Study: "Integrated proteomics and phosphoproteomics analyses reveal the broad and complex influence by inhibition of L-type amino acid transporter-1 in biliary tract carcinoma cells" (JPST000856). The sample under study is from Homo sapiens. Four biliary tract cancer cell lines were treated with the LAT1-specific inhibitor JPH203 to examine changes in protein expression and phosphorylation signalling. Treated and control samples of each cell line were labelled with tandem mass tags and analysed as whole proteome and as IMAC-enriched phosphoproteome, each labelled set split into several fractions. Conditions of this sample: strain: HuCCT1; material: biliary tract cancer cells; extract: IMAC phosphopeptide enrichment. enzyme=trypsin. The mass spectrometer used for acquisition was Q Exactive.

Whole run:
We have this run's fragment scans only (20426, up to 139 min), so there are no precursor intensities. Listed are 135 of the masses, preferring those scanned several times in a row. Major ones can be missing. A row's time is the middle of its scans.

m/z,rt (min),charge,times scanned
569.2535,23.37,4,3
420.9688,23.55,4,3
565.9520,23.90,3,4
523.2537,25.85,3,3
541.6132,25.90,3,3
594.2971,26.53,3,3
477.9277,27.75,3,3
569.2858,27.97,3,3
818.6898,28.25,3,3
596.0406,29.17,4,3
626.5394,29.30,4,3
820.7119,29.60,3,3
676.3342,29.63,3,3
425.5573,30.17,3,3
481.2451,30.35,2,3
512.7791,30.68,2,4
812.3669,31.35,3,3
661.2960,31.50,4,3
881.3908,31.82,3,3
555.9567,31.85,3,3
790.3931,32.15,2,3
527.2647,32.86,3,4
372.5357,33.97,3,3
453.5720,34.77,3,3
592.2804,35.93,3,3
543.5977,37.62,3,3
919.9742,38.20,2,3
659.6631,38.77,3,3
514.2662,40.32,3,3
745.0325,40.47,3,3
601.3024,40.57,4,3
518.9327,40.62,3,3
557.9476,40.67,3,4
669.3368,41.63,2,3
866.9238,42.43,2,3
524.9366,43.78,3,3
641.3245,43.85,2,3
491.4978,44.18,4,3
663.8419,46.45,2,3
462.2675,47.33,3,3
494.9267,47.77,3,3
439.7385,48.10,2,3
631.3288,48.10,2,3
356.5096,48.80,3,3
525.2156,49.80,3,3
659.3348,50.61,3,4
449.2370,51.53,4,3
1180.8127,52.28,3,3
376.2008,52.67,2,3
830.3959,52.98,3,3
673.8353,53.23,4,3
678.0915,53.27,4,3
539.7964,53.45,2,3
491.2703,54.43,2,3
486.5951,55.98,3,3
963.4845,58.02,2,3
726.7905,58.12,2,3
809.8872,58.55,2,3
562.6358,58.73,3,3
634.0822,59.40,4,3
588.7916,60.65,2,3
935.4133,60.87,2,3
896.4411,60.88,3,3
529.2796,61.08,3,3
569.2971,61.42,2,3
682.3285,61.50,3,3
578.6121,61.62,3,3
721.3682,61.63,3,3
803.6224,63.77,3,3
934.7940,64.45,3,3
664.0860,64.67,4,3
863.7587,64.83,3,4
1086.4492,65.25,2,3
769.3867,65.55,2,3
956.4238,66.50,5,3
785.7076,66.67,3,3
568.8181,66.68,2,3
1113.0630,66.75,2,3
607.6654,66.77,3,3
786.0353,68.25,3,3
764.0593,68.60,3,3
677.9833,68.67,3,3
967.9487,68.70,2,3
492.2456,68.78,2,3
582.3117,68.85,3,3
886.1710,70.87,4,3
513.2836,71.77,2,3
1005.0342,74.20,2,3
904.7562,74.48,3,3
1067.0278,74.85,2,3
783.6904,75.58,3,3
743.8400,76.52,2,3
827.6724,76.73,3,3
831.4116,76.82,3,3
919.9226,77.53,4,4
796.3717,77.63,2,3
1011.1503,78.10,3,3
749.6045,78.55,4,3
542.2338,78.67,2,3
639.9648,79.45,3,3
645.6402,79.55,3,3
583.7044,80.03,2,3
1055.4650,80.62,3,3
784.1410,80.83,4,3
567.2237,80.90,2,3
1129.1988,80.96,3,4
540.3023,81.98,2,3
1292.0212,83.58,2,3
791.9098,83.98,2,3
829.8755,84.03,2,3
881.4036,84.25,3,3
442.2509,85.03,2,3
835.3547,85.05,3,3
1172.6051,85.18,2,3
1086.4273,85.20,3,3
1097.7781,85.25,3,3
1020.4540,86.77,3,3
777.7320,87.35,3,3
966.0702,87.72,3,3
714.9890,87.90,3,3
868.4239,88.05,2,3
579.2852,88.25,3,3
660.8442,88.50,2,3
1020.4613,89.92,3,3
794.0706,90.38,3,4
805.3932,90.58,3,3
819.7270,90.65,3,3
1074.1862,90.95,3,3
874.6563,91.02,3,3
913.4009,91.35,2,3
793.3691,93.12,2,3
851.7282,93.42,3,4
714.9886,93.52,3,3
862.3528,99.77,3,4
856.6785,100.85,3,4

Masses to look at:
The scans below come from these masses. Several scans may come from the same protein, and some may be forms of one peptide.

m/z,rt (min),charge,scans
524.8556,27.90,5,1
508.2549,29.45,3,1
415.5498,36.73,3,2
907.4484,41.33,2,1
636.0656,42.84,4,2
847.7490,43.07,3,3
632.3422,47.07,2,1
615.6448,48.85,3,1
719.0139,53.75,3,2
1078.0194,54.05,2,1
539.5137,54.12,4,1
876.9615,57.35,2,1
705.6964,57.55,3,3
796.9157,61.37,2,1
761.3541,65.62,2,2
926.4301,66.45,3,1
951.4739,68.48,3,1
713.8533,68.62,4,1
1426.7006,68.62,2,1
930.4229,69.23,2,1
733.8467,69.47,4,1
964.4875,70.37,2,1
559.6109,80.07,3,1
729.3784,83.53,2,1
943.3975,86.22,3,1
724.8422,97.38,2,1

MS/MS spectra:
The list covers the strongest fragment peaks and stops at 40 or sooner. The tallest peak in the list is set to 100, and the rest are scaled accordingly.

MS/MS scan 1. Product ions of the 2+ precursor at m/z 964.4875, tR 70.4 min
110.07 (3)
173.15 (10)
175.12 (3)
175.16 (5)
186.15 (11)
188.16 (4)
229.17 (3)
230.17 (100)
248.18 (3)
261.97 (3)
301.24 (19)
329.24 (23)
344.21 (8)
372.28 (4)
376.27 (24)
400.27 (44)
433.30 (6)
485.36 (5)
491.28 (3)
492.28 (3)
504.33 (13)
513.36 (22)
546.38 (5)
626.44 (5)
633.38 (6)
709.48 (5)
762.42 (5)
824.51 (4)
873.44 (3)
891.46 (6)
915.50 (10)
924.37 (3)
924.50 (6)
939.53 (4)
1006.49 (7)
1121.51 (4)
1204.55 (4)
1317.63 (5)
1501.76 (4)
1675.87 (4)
Fragment assignments: 376.27 [y1], 504.33 [y2], 633.38 [y3], 762.42 [y4], 891.46 [y5], 1006.49 [y6], 1121.51 [y7], 329.24 [b1], 400.27 [b2], 513.36 [b3], 626.44 [b4], 873.44 [y5-H2O], 1204.55 [y8-H3PO4], 1317.63 [y9-H3PO4], 1501.76 [y11-H3PO4], 709.48 [b5-H3PO4], 824.51 [b6-H3PO4], 939.53 [b7-H3PO4], 301.24 [a1], 372.28 [a2], 485.36 [a3], 915.50 [precursor-H3PO4++], 230.17 [intact tag]
Peptide: [+229.1629]-VAILT[+79.9663]DDEEEQK[+229.1629]
Est. probability: 99%

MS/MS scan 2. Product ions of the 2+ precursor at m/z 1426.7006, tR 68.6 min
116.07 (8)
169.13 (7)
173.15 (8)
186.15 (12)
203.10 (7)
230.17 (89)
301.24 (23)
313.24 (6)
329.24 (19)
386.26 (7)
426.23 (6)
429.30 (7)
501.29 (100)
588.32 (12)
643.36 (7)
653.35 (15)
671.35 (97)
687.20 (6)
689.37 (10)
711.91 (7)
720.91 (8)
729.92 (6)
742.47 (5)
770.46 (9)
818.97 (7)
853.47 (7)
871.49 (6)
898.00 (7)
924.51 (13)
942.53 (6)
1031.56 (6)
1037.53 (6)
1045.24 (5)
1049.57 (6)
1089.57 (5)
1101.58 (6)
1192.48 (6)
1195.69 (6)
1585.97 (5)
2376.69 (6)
Fragment assignments: 116.07 [y1], 203.10 [y2], 329.24 [b1], 386.26 [b2], 501.29 [b3], 588.32 [b4], 689.37 [b5], 871.49 [b13++], 942.53 [b15++], 1049.57 [b17++], 671.35 [b5-H2O], 818.97 [b12-H2O++], 898.00 [b14-H2O++], 301.24 [a1], 426.23 [int. PVSAA], 770.46 [int. PVSEK[+229.1629]], 230.17 [intact tag]
Peptide: [+229.1629]-VGDSTPVSEK[+229.1629]PVSAAVDANAS[+79.9663]ESP
Est. probability: 60%
Other candidates: [+229.1629]-VGDSTPVSEK[+229.1629]PVSAAVDANASES[+79.9663]P, probability 15%; [+229.1629]-VGDSTPVS[+79.9663]EK[+229.1629]PVSAAVDANASESP, probability 5%
Positional isomers that this scan does not fully resolve.

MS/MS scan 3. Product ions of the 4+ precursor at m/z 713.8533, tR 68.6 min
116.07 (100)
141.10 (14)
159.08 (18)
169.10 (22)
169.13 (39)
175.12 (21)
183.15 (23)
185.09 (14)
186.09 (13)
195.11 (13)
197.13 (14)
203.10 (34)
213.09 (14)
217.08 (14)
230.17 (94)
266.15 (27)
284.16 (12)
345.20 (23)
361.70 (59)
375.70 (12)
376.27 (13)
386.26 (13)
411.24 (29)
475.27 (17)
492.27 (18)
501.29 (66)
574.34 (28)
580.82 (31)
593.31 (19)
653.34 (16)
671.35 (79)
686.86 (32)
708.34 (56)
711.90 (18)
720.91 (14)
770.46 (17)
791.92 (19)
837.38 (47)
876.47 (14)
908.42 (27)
Fragment assignments: 116.07 [y1], 203.10 [y2], 386.26 [b2], 501.29 [b3], 185.09 [y2-H2O], 671.35 [b5-H3PO4], 720.91 [b10-H3PO4++], 266.15 [int. PVS-H2O], 284.16 [int. PVS], 574.34 [int. SEK[+229.1629]], 770.46 [int. PVSEK[+229.1629]], 230.17 [intact tag]
Peptide: [+229.1629]-VGDST[+79.9663]PVSEK[+229.1629]PVSAAVDANASESP
Est. probability: 55%
Other candidates: [+229.1629]-VGDS[+79.9663]TPVSEK[+229.1629]PVSAAVDANASESP, probability 35%
Positional isomers that this scan does not fully resolve.

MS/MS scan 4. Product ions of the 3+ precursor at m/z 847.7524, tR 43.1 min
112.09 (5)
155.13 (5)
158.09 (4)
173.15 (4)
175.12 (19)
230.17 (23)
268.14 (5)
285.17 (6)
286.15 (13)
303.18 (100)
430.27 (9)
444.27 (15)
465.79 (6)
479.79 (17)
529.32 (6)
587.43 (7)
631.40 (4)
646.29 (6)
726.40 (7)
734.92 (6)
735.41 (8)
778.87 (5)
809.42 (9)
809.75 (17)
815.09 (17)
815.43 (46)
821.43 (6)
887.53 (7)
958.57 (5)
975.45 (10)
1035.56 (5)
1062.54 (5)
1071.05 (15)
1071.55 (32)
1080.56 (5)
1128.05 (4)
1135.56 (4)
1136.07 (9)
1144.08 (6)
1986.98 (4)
Fragment assignments: 175.12 [y1], 303.18 [y2], 646.29 [y5], 975.45 [y8], 587.43 [b1], 887.53 [b4], 444.27 [b4++], 958.57 [b5], 479.79 [b5++], 529.32 [b6++], 158.09 [y1-NH3], 285.17 [y2-H2O], 286.15 [y2-NH3], 778.87 [y14-H3PO4++], 734.92 [b10-H3PO4++], 1071.05 [b16-H3PO4++], 815.09 [precursor-H3PO4+++], 112.09 [immonium R-NH3], 230.17 [intact tag], 735.41 [b10-H3PO4++ 13C], 815.43 [precursor-H3PO4+++ 13C], 1071.55 [b16-H3PO4++ 13C]
Peptide: [+229.1629]-K[+229.1629]GNEAVAS[+79.9663]RDLSENNDQR
Est. probability: 99%

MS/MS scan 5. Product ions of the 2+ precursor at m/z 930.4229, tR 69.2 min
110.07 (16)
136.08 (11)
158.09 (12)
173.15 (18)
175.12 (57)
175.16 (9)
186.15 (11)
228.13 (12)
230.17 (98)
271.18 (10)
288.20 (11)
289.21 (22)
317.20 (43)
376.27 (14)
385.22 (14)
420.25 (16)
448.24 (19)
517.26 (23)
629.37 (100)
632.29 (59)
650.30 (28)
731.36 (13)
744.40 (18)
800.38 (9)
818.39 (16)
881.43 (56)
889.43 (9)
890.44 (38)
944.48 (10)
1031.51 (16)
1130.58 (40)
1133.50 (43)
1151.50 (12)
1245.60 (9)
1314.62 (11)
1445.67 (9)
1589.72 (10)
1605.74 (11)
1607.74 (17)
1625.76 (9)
Fragment assignments: 175.12 [y1], 288.20 [y2], 629.37 [y5], 744.40 [y6], 944.48 [y8], 1031.51 [y9], 1130.58 [y10], 1245.60 [y11], 317.20 [b1], 448.24 [b2], 158.09 [y1-NH3], 271.18 [y2-NH3], 385.22 [y3-NH3], 1314.62 [y12-H3PO4], 1445.67 [y13-H3PO4], 517.26 [b3-H3PO4], 632.29 [b4-H3PO4], 731.36 [b5-H3PO4], 818.39 [b6-H3PO4], 889.43 [b7-H3PO4], 1133.50 [b9-H3PO4], 289.21 [a1], 420.25 [a2], 881.43 [precursor-H3PO4++], 228.13 [int. VQ], 230.17 [intact tag]
Peptide: [+229.1629]-SMS[+79.9663]DVSAEDVQNLR
Est. probability: 99%

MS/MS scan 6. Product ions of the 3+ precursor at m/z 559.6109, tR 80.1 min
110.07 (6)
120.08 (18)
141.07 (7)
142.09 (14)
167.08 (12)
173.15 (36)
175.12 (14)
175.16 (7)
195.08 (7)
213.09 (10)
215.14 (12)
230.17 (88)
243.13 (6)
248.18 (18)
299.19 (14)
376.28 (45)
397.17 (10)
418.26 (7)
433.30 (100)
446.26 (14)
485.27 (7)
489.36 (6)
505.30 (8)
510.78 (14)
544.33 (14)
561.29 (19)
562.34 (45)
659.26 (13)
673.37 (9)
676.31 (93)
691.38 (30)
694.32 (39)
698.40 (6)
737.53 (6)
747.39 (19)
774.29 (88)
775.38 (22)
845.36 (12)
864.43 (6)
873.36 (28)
Fragment assignments: 376.28 [y1], 433.30 [y2], 562.34 [y3], 691.38 [y4], 397.17 [b1], 659.26 [b3], 774.29 [b4], 873.36 [b5], 544.33 [y3-H2O], 673.37 [y4-H2O], 446.26 [b2-H3PO4], 561.29 [b3-H3PO4], 676.31 [b4-H3PO4], 775.38 [b5-H3PO4], 845.36 [a5], 215.14 [int. LE-CO], 243.13 [int. LE], 120.08 [immonium F], 230.17 [intact tag]
Peptide: [+229.1629]-S[+79.9663]FDDVLEEGK[+229.1629]
Est. probability: 99%

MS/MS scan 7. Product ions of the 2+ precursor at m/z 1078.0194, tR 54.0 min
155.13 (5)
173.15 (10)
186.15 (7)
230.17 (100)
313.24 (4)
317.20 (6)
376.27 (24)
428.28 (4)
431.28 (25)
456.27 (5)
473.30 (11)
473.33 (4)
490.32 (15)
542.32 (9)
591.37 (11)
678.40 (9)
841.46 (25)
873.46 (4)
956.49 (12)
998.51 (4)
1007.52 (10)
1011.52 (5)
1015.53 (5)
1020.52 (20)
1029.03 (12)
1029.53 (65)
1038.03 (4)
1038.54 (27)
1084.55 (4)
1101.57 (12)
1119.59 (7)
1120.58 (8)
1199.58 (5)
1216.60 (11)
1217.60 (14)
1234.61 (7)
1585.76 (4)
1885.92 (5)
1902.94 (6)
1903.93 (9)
Fragment assignments: 376.27 [y1], 490.32 [y2], 591.37 [y3], 678.40 [y4], 841.46 [y5], 956.49 [y6], 317.20 [b1], 473.30 [b2], 456.27 [b2-NH3], 542.32 [b3-H3PO4], 873.46 [b6-H3PO4], 1101.57 [b8-H3PO4], 1216.60 [b9-H3PO4], 1029.03 [precursor-H3PO4++], 230.17 [intact tag], 1217.60 [b9-H3PO4 13C]
Peptide: [+229.1629]-SRS[+79.9663]TTELDDYSTNK[+229.1629]
Est. probability: 65%
Other candidates: [+229.1629]-SRSTT[+79.9663]ELDDYSTNK[+229.1629], probability 15%; [+229.1629]-SRST[+79.9663]TELDDYSTNK[+229.1629], probability 15%
Positional isomers that this scan does not fully resolve.

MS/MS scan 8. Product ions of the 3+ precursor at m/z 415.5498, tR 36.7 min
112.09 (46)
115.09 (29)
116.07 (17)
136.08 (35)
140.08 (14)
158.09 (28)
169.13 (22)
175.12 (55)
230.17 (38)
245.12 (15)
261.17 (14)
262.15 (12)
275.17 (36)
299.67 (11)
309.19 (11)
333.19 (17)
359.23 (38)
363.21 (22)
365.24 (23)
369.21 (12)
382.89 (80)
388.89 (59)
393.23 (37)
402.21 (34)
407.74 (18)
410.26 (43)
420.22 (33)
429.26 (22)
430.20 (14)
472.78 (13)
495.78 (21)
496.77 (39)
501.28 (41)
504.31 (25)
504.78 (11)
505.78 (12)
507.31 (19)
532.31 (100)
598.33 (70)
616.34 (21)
Fragment assignments: 175.12 [y1], 262.15 [y2], 333.19 [y3], 393.23 [b1], 275.17 [b2++], 158.09 [y1-NH3], 245.12 [y2-NH3], 402.21 [y4-H3PO4], 501.28 [y5-H3PO4], 598.33 [y6-H3PO4], 299.67 [y6-H3PO4++], 532.31 [b2-NH3], 407.74 [b5-H3PO4++], 365.24 [a1], 382.89 [precursor-H3PO4+++], 112.09 [immonium R-NH3], 136.08 [immonium Y], 230.17 [intact tag]
Peptide: [+229.1629]-YRPVS[+79.9663]ASR
Est. probability: 99%

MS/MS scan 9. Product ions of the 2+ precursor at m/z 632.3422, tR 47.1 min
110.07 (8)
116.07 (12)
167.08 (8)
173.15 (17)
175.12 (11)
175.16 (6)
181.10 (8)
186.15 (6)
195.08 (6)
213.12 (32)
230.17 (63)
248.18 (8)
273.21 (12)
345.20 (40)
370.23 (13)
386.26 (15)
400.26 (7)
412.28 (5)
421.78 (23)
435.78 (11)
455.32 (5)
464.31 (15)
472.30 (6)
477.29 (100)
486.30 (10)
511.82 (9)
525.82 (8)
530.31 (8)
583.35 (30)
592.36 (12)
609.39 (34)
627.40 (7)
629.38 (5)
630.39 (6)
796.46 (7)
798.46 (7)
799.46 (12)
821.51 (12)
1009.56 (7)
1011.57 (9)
Fragment assignments: 116.07 [y1], 213.12 [y2], 345.20 [b1], 435.78 [b4++], 821.51 [y6-H3PO4], 477.29 [b5-H3PO4++], 525.82 [b6-H3PO4++], 583.35 [precursor-H3PO4++], 230.17 [intact tag]
Peptide: [+229.1629]-DPK[+229.1629]AT[+79.9663]PP
Est. probability: 70%

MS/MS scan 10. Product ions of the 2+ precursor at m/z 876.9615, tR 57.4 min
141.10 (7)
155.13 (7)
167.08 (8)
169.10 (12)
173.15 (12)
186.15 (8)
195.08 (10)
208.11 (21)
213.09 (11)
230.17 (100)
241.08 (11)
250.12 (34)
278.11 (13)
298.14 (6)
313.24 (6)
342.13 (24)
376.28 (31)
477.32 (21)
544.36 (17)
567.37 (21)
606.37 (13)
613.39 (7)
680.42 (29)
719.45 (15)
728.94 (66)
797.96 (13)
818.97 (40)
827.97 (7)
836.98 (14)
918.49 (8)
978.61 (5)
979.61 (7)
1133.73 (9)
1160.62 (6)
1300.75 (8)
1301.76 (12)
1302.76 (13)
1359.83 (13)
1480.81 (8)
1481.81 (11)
Fragment assignments: 376.28 [y1], 477.32 [y2], 606.37 [y3], 719.45 [y4], 1133.73 [y6], 567.37 [y6++], 1359.83 [y8], 680.42 [y8++], 728.94 [y9++], 827.97 [precursor-H3PO4++], 230.17 [intact tag]
Peptide: [+42.0106]-SS[+79.9663]PPEGK[+229.1629]LETK[+229.1629]
Est. probability: 80%
Other candidates: [+42.0106]-S[+79.9663]SPPEGK[+229.1629]LETK[+229.1629], probability 20%
Positional isomers that this scan does not fully resolve.

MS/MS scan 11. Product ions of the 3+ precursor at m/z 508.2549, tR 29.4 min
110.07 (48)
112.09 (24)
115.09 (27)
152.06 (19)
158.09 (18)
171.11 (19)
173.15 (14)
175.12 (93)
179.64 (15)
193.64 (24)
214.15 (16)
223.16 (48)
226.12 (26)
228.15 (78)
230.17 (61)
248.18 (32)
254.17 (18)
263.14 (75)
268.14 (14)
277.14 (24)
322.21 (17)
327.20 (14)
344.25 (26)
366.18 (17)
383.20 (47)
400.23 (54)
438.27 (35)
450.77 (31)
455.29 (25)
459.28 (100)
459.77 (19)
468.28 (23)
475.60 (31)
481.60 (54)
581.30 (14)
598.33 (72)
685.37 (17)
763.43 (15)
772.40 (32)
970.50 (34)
Fragment assignments: 175.12 [y1], 400.23 [y3], 598.33 [y5], 685.37 [y6], 772.40 [y7], 970.50 [y9], 193.64 [b1++], 277.14 [b2++], 158.09 [y1-NH3], 383.20 [y3-NH3], 581.30 [y5-NH3], 455.29 [b2-H3PO4], 228.15 [b2-H3PO4++], 327.20 [b4-H3PO4++], 475.60 [precursor-H3PO4+++], 226.12 [int. PQ], 112.09 [immonium R-NH3], 230.17 [intact tag]
Peptide: [+229.1629]-RS[+79.9663]PTSSPTPQR
Est. probability: 90%

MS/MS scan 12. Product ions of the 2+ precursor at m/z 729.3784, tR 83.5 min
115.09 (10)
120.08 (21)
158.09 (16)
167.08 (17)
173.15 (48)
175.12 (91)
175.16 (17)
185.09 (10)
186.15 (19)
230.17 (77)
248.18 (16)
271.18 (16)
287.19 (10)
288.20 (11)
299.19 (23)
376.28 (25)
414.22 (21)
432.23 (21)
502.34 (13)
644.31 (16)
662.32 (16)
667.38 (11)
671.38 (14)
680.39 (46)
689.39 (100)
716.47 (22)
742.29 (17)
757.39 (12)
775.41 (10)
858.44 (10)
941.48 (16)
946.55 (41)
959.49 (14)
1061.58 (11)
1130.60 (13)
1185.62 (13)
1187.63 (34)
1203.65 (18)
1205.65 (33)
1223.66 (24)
Fragment assignments: 175.12 [y1], 288.20 [y2], 502.34 [y4], 716.47 [y6], 946.55 [y8], 1061.58 [y9], 742.29 [b4], 158.09 [y1-NH3], 271.18 [y2-NH3], 414.22 [b2-H3PO4], 644.31 [b4-H3PO4], 757.39 [b5-H3PO4], 858.44 [b6-H3PO4], 959.49 [b7-H3PO4], 680.39 [precursor-H3PO4++], 230.17 [intact tag]
Peptide: [+229.1629]-S[+79.9663]DTELTTLLR
Est. probability: 99%

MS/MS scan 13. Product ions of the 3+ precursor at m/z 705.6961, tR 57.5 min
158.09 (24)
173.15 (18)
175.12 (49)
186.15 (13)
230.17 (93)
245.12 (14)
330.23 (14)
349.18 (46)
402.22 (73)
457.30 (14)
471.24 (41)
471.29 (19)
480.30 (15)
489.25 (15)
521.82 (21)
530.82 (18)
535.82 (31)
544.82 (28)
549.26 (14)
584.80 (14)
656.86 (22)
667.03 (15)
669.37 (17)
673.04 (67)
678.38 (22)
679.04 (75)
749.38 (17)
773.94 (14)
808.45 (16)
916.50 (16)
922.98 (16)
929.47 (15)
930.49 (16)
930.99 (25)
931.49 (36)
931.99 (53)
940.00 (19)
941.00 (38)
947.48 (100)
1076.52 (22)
Fragment assignments: 175.12 [y1], 349.18 [y3], 549.26 [y5], 749.38 [y7], 947.48 [y9], 1076.52 [y10], 773.94 [y12++], 402.22 [b2], 584.80 [b6++], 158.09 [y1-NH3], 245.12 [y2-NH3], 929.47 [y9-H2O], 808.45 [y13-H3PO4++], 471.24 [b3-H3PO4], 471.29 [b5-H3PO4++], 535.82 [b6-H3PO4++], 678.38 [b9-H3PO4++], 673.04 [precursor-H3PO4+++], 230.17 [intact tag]
Peptide: [+229.1629]-GDS[+79.9663]LK[+229.1629]EPTSIAESSR
Est. probability: 99%

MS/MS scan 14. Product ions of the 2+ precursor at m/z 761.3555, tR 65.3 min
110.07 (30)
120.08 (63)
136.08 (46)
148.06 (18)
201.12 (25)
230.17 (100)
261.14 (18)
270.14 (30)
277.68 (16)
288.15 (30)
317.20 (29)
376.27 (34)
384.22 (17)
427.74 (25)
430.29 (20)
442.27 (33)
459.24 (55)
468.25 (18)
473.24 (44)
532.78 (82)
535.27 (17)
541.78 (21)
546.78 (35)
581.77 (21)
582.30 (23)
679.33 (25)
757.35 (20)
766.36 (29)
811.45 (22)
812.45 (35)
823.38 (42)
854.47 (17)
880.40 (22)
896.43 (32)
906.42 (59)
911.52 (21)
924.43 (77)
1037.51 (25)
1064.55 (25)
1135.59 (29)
Fragment assignments: 317.20 [b1], 535.27 [b3], 679.33 [b5], 766.36 [b6], 823.38 [b7], 924.43 [b8], 1037.51 [b9], 201.12 [y2-H2O], 288.15 [y3-H3PO4], 906.42 [b8-H2O], 896.43 [a8], 230.17 [intact tag]
Peptide: [+229.1629]-SMSSGSGTLVS[+79.9663]TV
Est. probability: 55%
Other candidates: [+229.1629]-SMSSGSGTLVST[+79.9663]V, probability 40%
Positional isomers that this scan does not fully resolve.

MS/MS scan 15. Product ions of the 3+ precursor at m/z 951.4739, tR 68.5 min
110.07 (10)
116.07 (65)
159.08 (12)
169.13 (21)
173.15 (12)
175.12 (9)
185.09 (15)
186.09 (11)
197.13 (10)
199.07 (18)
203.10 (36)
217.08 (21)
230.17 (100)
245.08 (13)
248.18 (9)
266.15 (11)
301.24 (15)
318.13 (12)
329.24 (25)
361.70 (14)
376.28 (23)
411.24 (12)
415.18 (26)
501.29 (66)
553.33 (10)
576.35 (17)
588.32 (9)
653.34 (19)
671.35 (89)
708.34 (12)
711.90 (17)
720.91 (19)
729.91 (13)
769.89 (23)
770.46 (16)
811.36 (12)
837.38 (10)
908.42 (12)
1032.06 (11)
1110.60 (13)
Fragment assignments: 116.07 [y1], 203.10 [y2], 329.24 [b1], 501.29 [b3], 588.32 [b4], 769.89 [b10++], 185.09 [y2-H2O], 671.35 [b5-H3PO4], 720.91 [b10-H3PO4++], 301.24 [a1], 159.08 [int. SA], 169.13 [int. PV-CO], 186.09 [int. AN], 197.13 [int. PV], 199.07 [int. SE-H2O], 217.08 [int. SE], 770.46 [int. PVSEK[+229.1629]], 230.17 [intact tag]
Peptide: [+229.1629]-VGDST[+79.9663]PVSEK[+229.1629]PVSAAVDANASESP
Est. probability: 85%

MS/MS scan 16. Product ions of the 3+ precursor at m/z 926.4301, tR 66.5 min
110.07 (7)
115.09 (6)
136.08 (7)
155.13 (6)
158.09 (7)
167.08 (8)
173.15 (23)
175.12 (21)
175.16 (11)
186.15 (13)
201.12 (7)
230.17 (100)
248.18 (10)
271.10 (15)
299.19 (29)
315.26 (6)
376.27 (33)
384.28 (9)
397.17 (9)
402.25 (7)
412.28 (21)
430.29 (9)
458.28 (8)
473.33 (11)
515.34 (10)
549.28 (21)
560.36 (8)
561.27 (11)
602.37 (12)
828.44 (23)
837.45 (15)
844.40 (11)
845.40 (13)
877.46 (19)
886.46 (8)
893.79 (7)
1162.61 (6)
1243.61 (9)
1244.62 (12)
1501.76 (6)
Fragment assignments: 175.12 [y1], 402.25 [b2], 515.34 [b3], 602.37 [b4], 1162.61 [b10], 158.09 [y1-NH3], 230.17 [intact tag]
Peptide: [+229.1629]-ATLSSTSGLDLM[+15.9949]SESGEGEIS[+79.9663]PQR
Est. probability: 40%
Other candidates: [+229.1629]-ATLSSTSGLDLM[+15.9949]SES[+79.9663]GEGEISPQR, probability 10%; [+229.1629]-ATLSSTSGLDLM[+15.9949]S[+79.9663]ESGEGEISPQR, probability 5%
Positional isomers that this scan does not fully resolve.

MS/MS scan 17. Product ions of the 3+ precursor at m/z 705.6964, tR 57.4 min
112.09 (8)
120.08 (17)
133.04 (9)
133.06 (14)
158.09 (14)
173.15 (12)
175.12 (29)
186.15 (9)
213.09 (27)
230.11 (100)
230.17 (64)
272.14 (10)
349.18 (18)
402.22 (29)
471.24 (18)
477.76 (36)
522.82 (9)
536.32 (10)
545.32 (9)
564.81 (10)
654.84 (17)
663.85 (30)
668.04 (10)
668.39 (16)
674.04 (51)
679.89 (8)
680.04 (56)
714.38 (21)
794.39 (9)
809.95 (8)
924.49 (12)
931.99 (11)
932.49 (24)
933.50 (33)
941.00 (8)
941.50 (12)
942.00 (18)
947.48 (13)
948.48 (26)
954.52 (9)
The same precursor as scan 13 and at about the same time. Shared peaks include scan 13's b2, y1, y3 and y9.
Fragment assignments: 175.12 [y1], 349.18 [y3], 947.48 [y9], 402.22 [b2], 158.09 [y1-NH3], 471.24 [b3-H3PO4], 112.09 [immonium R-NH3], 230.17 [intact tag]
Peptide: [+229.1629]-GDS[+79.9663]LK[+229.1629]EPTSIAESSR
Est. probability: 90%

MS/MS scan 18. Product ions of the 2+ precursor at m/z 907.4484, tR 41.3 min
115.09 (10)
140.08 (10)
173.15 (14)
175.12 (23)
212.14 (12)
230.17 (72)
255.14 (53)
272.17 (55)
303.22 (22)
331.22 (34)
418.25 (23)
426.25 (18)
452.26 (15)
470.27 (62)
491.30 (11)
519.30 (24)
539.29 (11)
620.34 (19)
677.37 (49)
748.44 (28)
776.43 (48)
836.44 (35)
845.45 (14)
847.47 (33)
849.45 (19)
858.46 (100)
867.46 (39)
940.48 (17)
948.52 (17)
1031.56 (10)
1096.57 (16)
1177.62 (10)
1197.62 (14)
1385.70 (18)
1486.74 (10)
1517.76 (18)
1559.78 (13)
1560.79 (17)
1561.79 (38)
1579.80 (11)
Fragment assignments: 175.12 [y1], 272.17 [y2], 470.27 [y4], 331.22 [b1], 418.25 [b2], 519.30 [b3], 620.34 [b4], 677.37 [b5], 776.43 [b6], 847.47 [b7], 948.52 [b8], 1177.62 [b10], 255.14 [y2-NH3], 452.26 [y4-H2O], 539.29 [y5-H3PO4], 940.48 [y9-H3PO4], 1096.57 [y11-H3PO4], 1197.62 [y12-H3PO4], 1385.70 [y14-H3PO4], 1031.56 [b9-H2O], 303.22 [a1], 491.30 [a3], 748.44 [a6], 858.46 [precursor-H3PO4++], 230.17 [intact tag]
Peptide: [+229.1629]-TSTTGVATTQS[+79.9663]PTPR
Est. probability: 90%
Other candidates: [+229.1629]-TSTTGVATTQSPT[+79.9663]PR, probability 5%
Positional isomers that this scan does not fully resolve.

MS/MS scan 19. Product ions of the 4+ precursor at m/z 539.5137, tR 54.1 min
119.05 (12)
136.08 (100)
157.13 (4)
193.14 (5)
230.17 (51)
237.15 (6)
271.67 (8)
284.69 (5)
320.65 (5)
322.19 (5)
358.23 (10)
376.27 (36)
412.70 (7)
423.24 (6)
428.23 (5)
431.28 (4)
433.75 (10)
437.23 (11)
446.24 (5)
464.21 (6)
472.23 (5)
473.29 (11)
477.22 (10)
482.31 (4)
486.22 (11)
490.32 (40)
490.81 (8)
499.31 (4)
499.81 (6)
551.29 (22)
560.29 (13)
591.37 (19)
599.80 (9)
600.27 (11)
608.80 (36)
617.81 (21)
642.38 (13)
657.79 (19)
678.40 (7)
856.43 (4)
Fragment assignments: 376.27 [y1], 490.32 [y2], 591.37 [y3], 678.40 [y4], 237.15 [b2++], 320.65 [b3++], 486.22 [b6++], 600.27 [b8++], 657.79 [b9++], 473.29 [y2-NH3], 271.67 [b3-H3PO4++], 322.19 [b4-H3PO4++], 412.70 [b5-H2O++], 437.23 [b6-H3PO4++], 477.22 [b6-H2O++], 551.29 [b8-H3PO4++], 608.80 [b9-H3PO4++], 136.08 [immonium Y], 230.17 [intact tag]
Peptide: [+229.1629]-SRS[+79.9663]TTELDDYSTNK[+229.1629]
Est. probability: 65%
Other candidates: [+229.1629]-S[+79.9663]RSTTELDDYSTNK[+229.1629], probability 30%
Positional isomers that this scan does not fully resolve.

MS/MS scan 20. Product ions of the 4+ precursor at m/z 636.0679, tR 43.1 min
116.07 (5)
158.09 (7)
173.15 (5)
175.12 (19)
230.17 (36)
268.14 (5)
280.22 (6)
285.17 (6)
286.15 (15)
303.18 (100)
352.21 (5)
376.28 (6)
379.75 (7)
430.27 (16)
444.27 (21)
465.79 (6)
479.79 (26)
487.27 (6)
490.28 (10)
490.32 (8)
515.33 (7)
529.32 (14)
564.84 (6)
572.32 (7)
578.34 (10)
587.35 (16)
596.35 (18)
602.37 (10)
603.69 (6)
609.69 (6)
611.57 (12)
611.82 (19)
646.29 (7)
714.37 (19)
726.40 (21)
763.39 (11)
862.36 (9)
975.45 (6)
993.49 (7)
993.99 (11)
Same neutral mass as scan 4, at another charge and at about the same time. The peaks in common include that scan's b4++, b5++, b6++, y1, y2, y5 and y8.
Fragment assignments: 175.12 [y1], 303.18 [y2], 646.29 [y5], 862.36 [y7], 975.45 [y8], 379.75 [b3++], 444.27 [b4++], 479.79 [b5++], 529.32 [b6++], 564.84 [b7++], 158.09 [y1-NH3], 285.17 [y2-H2O], 286.15 [y2-NH3], 611.57 [precursor-H3PO4++++], 230.17 [intact tag], 611.82 [precursor-H3PO4++++ 13C]
Peptide: [+229.1629]-K[+229.1629]GNEAVAS[+79.9663]RDLSENNDQR
Est. probability: 98%

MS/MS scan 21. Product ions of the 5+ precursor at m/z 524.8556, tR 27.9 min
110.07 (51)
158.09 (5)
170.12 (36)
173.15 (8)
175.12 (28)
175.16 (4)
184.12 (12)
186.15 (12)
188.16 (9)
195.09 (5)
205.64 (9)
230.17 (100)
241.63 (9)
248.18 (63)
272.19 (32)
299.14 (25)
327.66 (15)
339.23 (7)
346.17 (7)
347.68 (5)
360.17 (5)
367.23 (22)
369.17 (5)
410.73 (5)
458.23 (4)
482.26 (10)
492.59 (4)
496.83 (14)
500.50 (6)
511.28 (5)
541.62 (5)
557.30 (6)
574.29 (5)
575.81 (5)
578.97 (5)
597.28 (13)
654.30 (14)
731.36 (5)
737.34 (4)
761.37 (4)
Fragment assignments: nothing assigned
Peptide: unknown

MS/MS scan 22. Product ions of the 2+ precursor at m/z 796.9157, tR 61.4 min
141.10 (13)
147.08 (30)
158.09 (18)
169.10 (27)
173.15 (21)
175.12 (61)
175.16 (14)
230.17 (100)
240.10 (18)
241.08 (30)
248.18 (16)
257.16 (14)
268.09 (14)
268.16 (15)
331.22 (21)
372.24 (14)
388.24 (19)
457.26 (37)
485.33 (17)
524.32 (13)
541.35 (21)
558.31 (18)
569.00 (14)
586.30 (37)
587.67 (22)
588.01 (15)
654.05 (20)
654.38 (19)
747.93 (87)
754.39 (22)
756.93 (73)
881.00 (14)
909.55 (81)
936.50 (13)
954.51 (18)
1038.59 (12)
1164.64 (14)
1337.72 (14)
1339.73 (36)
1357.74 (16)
Fragment assignments: 175.12 [y1], 541.35 [y5], 909.55 [y9], 1038.59 [y10], 331.22 [b1], 388.24 [b2], 158.09 [y1-NH3], 257.16 [y2-NH3], 524.32 [y5-NH3], 1164.64 [y12-H3PO4], 457.26 [b3-H3PO4], 586.30 [b4-H3PO4], 754.39 [b6-H3PO4], 954.51 [b8-H3PO4], 747.93 [precursor-H3PO4++], 141.10 [int. PA-CO], 169.10 [int. PA], 268.16 [int. PAV], 230.17 [intact tag]
Peptide: [+229.1629]-TGS[+79.9663]EPALSPAVVR
Est. probability: 99%

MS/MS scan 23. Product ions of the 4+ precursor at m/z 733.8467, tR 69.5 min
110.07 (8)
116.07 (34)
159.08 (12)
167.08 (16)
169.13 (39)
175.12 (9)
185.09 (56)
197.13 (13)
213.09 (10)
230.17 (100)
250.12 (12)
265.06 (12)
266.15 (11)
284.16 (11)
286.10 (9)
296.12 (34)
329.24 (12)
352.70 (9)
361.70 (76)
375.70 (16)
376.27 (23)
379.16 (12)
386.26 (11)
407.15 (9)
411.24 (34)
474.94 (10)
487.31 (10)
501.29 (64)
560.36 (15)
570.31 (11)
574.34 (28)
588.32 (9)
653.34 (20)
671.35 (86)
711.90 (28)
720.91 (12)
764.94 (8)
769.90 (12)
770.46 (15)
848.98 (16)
Relative to scan 15, the neutral mass is about 79.96 Da heavier. Recurring here: that scan's b1, b3, b4, b10++ and y1.
Fragment assignments: 116.07 [y1], 329.24 [b1], 386.26 [b2], 501.29 [b3], 588.32 [b4], 769.90 [b10++], 185.09 [y2-H3PO4], 265.06 [y2-H2O], 570.31 [b4-H2O], 671.35 [b5-H3PO4], 720.91 [b10-H3PO4++], 266.15 [int. PVS-H2O], 284.16 [int. PVS], 574.34 [int. SEK[+229.1629]], 770.46 [int. PVSEK[+229.1629]], 230.17 [intact tag]
Peptide: [+229.1629]-VGDST[+79.9663]PVSEK[+229.1629]PVSAAVDANASES[+79.9663]P
Est. probability: 80%

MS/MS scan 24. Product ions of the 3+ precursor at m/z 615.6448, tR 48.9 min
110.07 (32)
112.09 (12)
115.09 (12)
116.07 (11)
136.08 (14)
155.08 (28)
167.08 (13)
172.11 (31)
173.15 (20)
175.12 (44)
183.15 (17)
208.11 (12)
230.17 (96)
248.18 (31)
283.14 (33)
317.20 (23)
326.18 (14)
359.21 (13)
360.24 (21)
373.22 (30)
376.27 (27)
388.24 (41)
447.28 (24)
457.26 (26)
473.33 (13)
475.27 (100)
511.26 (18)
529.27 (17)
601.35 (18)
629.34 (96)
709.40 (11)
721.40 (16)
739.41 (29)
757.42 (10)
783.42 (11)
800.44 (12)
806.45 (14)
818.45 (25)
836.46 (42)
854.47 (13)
Fragment assignments: 175.12 [y1], 373.22 [y3], 317.20 [b1], 388.24 [b2], 475.27 [b3], 629.34 [b5], 783.42 [b7], 529.27 [y5-H3PO4], 739.41 [y7-H3PO4], 836.46 [y8-H3PO4], 457.26 [b3-H2O], 360.24 [a2], 447.28 [a3], 601.35 [a5], 155.08 [int. PG], 283.14 [int. PGQ], 112.09 [immonium R-NH3], 230.17 [intact tag]
Peptide: [+229.1629]-SASPGPGQPPLSS[+79.9663]PTR
Est. probability: 80%
Other candidates: [+229.1629]-SASPGPGQPPLS[+79.9663]SPTR, probability 15%
Positional isomers that this scan does not fully resolve.

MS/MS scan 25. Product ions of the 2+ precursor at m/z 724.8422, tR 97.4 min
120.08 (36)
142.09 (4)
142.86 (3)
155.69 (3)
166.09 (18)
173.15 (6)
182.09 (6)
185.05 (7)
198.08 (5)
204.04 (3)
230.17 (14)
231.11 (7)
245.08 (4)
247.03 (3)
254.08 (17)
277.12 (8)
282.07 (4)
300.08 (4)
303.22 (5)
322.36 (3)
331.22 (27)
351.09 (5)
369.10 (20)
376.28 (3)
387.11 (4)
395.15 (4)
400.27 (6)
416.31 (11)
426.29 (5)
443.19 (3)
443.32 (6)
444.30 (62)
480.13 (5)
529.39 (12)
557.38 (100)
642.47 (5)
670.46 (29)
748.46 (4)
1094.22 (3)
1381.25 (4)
Fragment assignments: 166.09 [y1], 331.22 [b1], 444.30 [b2], 557.38 [b3], 670.46 [b4], 277.12 [y2-H2O], 426.29 [b2-H2O], 303.22 [a1], 416.31 [a2], 529.39 [a3], 642.47 [a4], 245.08 [int. DE], 120.08 [immonium F], 230.17 [intact tag]
Peptide: [+229.1629]-TLLLSS[+79.9663]DDEF
Est. probability: 55%
Other candidates: [+229.1629]-TLLLS[+79.9663]SDDEF, probability 40%
Positional isomers that this scan does not fully resolve.

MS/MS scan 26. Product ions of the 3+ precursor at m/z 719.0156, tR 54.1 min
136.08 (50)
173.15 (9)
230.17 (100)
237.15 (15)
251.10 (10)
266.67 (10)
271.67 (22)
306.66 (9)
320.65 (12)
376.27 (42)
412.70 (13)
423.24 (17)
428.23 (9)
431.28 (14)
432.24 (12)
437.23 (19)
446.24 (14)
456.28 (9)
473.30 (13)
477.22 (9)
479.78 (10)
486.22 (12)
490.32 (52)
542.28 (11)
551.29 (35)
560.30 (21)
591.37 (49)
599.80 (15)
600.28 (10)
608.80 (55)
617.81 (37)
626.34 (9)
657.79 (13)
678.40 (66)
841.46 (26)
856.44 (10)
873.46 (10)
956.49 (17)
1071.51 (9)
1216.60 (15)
Fragment assignments: 376.27 [y1], 490.32 [y2], 591.37 [y3], 678.40 [y4], 841.46 [y5], 956.49 [y6], 1071.51 [y7], 237.15 [b2++], 320.65 [b3++], 486.22 [b6++], 600.28 [b8++], 657.79 [b9++], 456.28 [b2-NH3], 271.67 [b3-H3PO4++], 412.70 [b5-H2O++], 873.46 [b6-H3PO4], 437.23 [b6-H3PO4++], 477.22 [b6-H2O++], 551.29 [b8-H3PO4++], 1216.60 [b9-H3PO4], 608.80 [b9-H3PO4++], 251.10 [int. YS], 136.08 [immonium Y], 230.17 [intact tag]
Peptide: [+229.1629]-SRS[+79.9663]TTELDDYSTNK[+229.1629]
Est. probability: 95%

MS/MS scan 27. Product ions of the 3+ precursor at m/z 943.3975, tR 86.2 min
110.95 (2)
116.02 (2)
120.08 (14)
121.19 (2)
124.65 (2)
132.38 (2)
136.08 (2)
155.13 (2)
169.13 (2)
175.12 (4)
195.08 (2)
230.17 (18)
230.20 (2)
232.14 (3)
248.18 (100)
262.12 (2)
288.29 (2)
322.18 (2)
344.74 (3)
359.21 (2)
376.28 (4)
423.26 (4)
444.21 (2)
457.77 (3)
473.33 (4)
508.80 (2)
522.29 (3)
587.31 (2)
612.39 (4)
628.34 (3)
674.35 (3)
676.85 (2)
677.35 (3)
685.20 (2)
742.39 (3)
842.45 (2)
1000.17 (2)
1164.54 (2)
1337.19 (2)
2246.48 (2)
Fragment assignments: nothing assigned
Peptide: no peptide assigned

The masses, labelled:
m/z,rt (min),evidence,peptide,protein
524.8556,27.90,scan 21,unknown,-
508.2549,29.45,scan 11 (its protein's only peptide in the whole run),[+229.1629]-RS[+79.9663]PTSSPTPQR,DNM1 (rests on one peptide)
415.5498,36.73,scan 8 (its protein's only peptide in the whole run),[+229.1629]-YRPVS[+79.9663]ASR,EMD (rests on one peptide)
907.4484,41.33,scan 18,[+229.1629]-TSTTGVATTQS[+79.9663]PTPR (site uncertain),LMO7
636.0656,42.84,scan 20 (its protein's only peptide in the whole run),[+229.1629]-K[+229.1629]GNEAVAS[+79.9663]RDLSENNDQR,GOLM1 (rests on one peptide)
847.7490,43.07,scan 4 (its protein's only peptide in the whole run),[+229.1629]-K[+229.1629]GNEAVAS[+79.9663]RDLSENNDQR,GOLM1 (rests on one peptide)
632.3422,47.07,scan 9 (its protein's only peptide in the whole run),[+229.1629]-DPK[+229.1629]AT[+79.9663]PP (uncertain),"RFX5, if the peptide is right (rests on one peptide)"
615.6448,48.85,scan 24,[+229.1629]-SASPGPGQPPLSS[+79.9663]PTR (site uncertain),ZDHHC5
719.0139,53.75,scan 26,[+229.1629]-SRS[+79.9663]TTELDDYSTNK[+229.1629],LMO7
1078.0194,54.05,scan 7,[+229.1629]-SRS[+79.9663]TTELDDYSTNK[+229.1629] (site uncertain),LMO7
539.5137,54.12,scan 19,[+229.1629]-SRS[+79.9663]TTELDDYSTNK[+229.1629] (site uncertain),LMO7
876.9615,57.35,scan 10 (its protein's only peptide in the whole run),[+42.0106]-SS[+79.9663]PPEGK[+229.1629]LETK[+229.1629] (site uncertain),DAP (rests on one peptide)
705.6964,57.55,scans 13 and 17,[+229.1629]-GDS[+79.9663]LK[+229.1629]EPTSIAESSR,ZDHHC5
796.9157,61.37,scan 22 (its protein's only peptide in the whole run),[+229.1629]-TGS[+79.9663]EPALSPAVVR,BCAR3 (rests on one peptide)
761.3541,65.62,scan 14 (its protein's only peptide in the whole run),[+229.1629]-SMSSGSGTLVS[+79.9663]TV (site uncertain),BAIAP2 (or a close relative) (rests on one peptide)
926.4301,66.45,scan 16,[+229.1629]-ATLSSTSGLDLM[+15.9949]SESGEGEIS[+79.9663]PQR (only a guess),"LMO7, if the peptide is right"
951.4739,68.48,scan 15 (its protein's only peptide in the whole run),[+229.1629]-VGDST[+79.9663]PVSEK[+229.1629]PVSAAVDANASESP,GORASP2 (rests on one peptide)
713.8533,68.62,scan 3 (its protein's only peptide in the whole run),[+229.1629]-VGDST[+79.9663]PVSEK[+229.1629]PVSAAVDANASESP (site uncertain),GORASP2 (rests on one peptide)
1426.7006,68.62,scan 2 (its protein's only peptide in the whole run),[+229.1629]-VGDSTPVSEK[+229.1629]PVSAAVDANAS[+79.9663]ESP (site uncertain),GORASP2 (rests on one peptide)
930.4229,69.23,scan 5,[+229.1629]-SMS[+79.9663]DVSAEDVQNLR,LMO7
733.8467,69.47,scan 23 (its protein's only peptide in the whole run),[+229.1629]-VGDST[+79.9663]PVSEK[+229.1629]PVSAAVDANASES[+79.9663]P (uncertain),"GORASP2, if the peptide is right (rests on one peptide)"
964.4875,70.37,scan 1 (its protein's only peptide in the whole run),[+229.1629]-VAILT[+79.9663]DDEEEQK[+229.1629],MFSD6 (rests on one peptide)
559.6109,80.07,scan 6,[+229.1629]-S[+79.9663]FDDVLEEGK[+229.1629],LMO7
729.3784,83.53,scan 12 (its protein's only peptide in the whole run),[+229.1629]-S[+79.9663]DTELTTLLR,EMD (rests on one peptide)
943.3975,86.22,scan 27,unknown,-
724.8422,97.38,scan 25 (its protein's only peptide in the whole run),[+229.1629]-TLLLSS[+79.9663]DDEF (site uncertain),TMEM184B (rests on one peptide)

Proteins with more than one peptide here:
- Scans 5, 6, 7, 18, 19 and 26: 4 peptides of LIM domain only protein 7 (LMO7, Q8WWI1). These scans cover residues 704-717, 805-814, 1421-1434 and 1576-1590 of its 1683 residues. Scan 16 may belong here too.
- Scans 8 and 12: 2 peptides of Emerin (EMD, P50402). These scans cover residues 8-17 and 167-174 of its 254 residues.
- Scans 13, 17 and 24: 2 peptides of Palmitoyltransferase ZDHHC5 (ZDHHC5, Q9C0B5). These scans cover residues 378-392 and 682-697 of its 715 residues.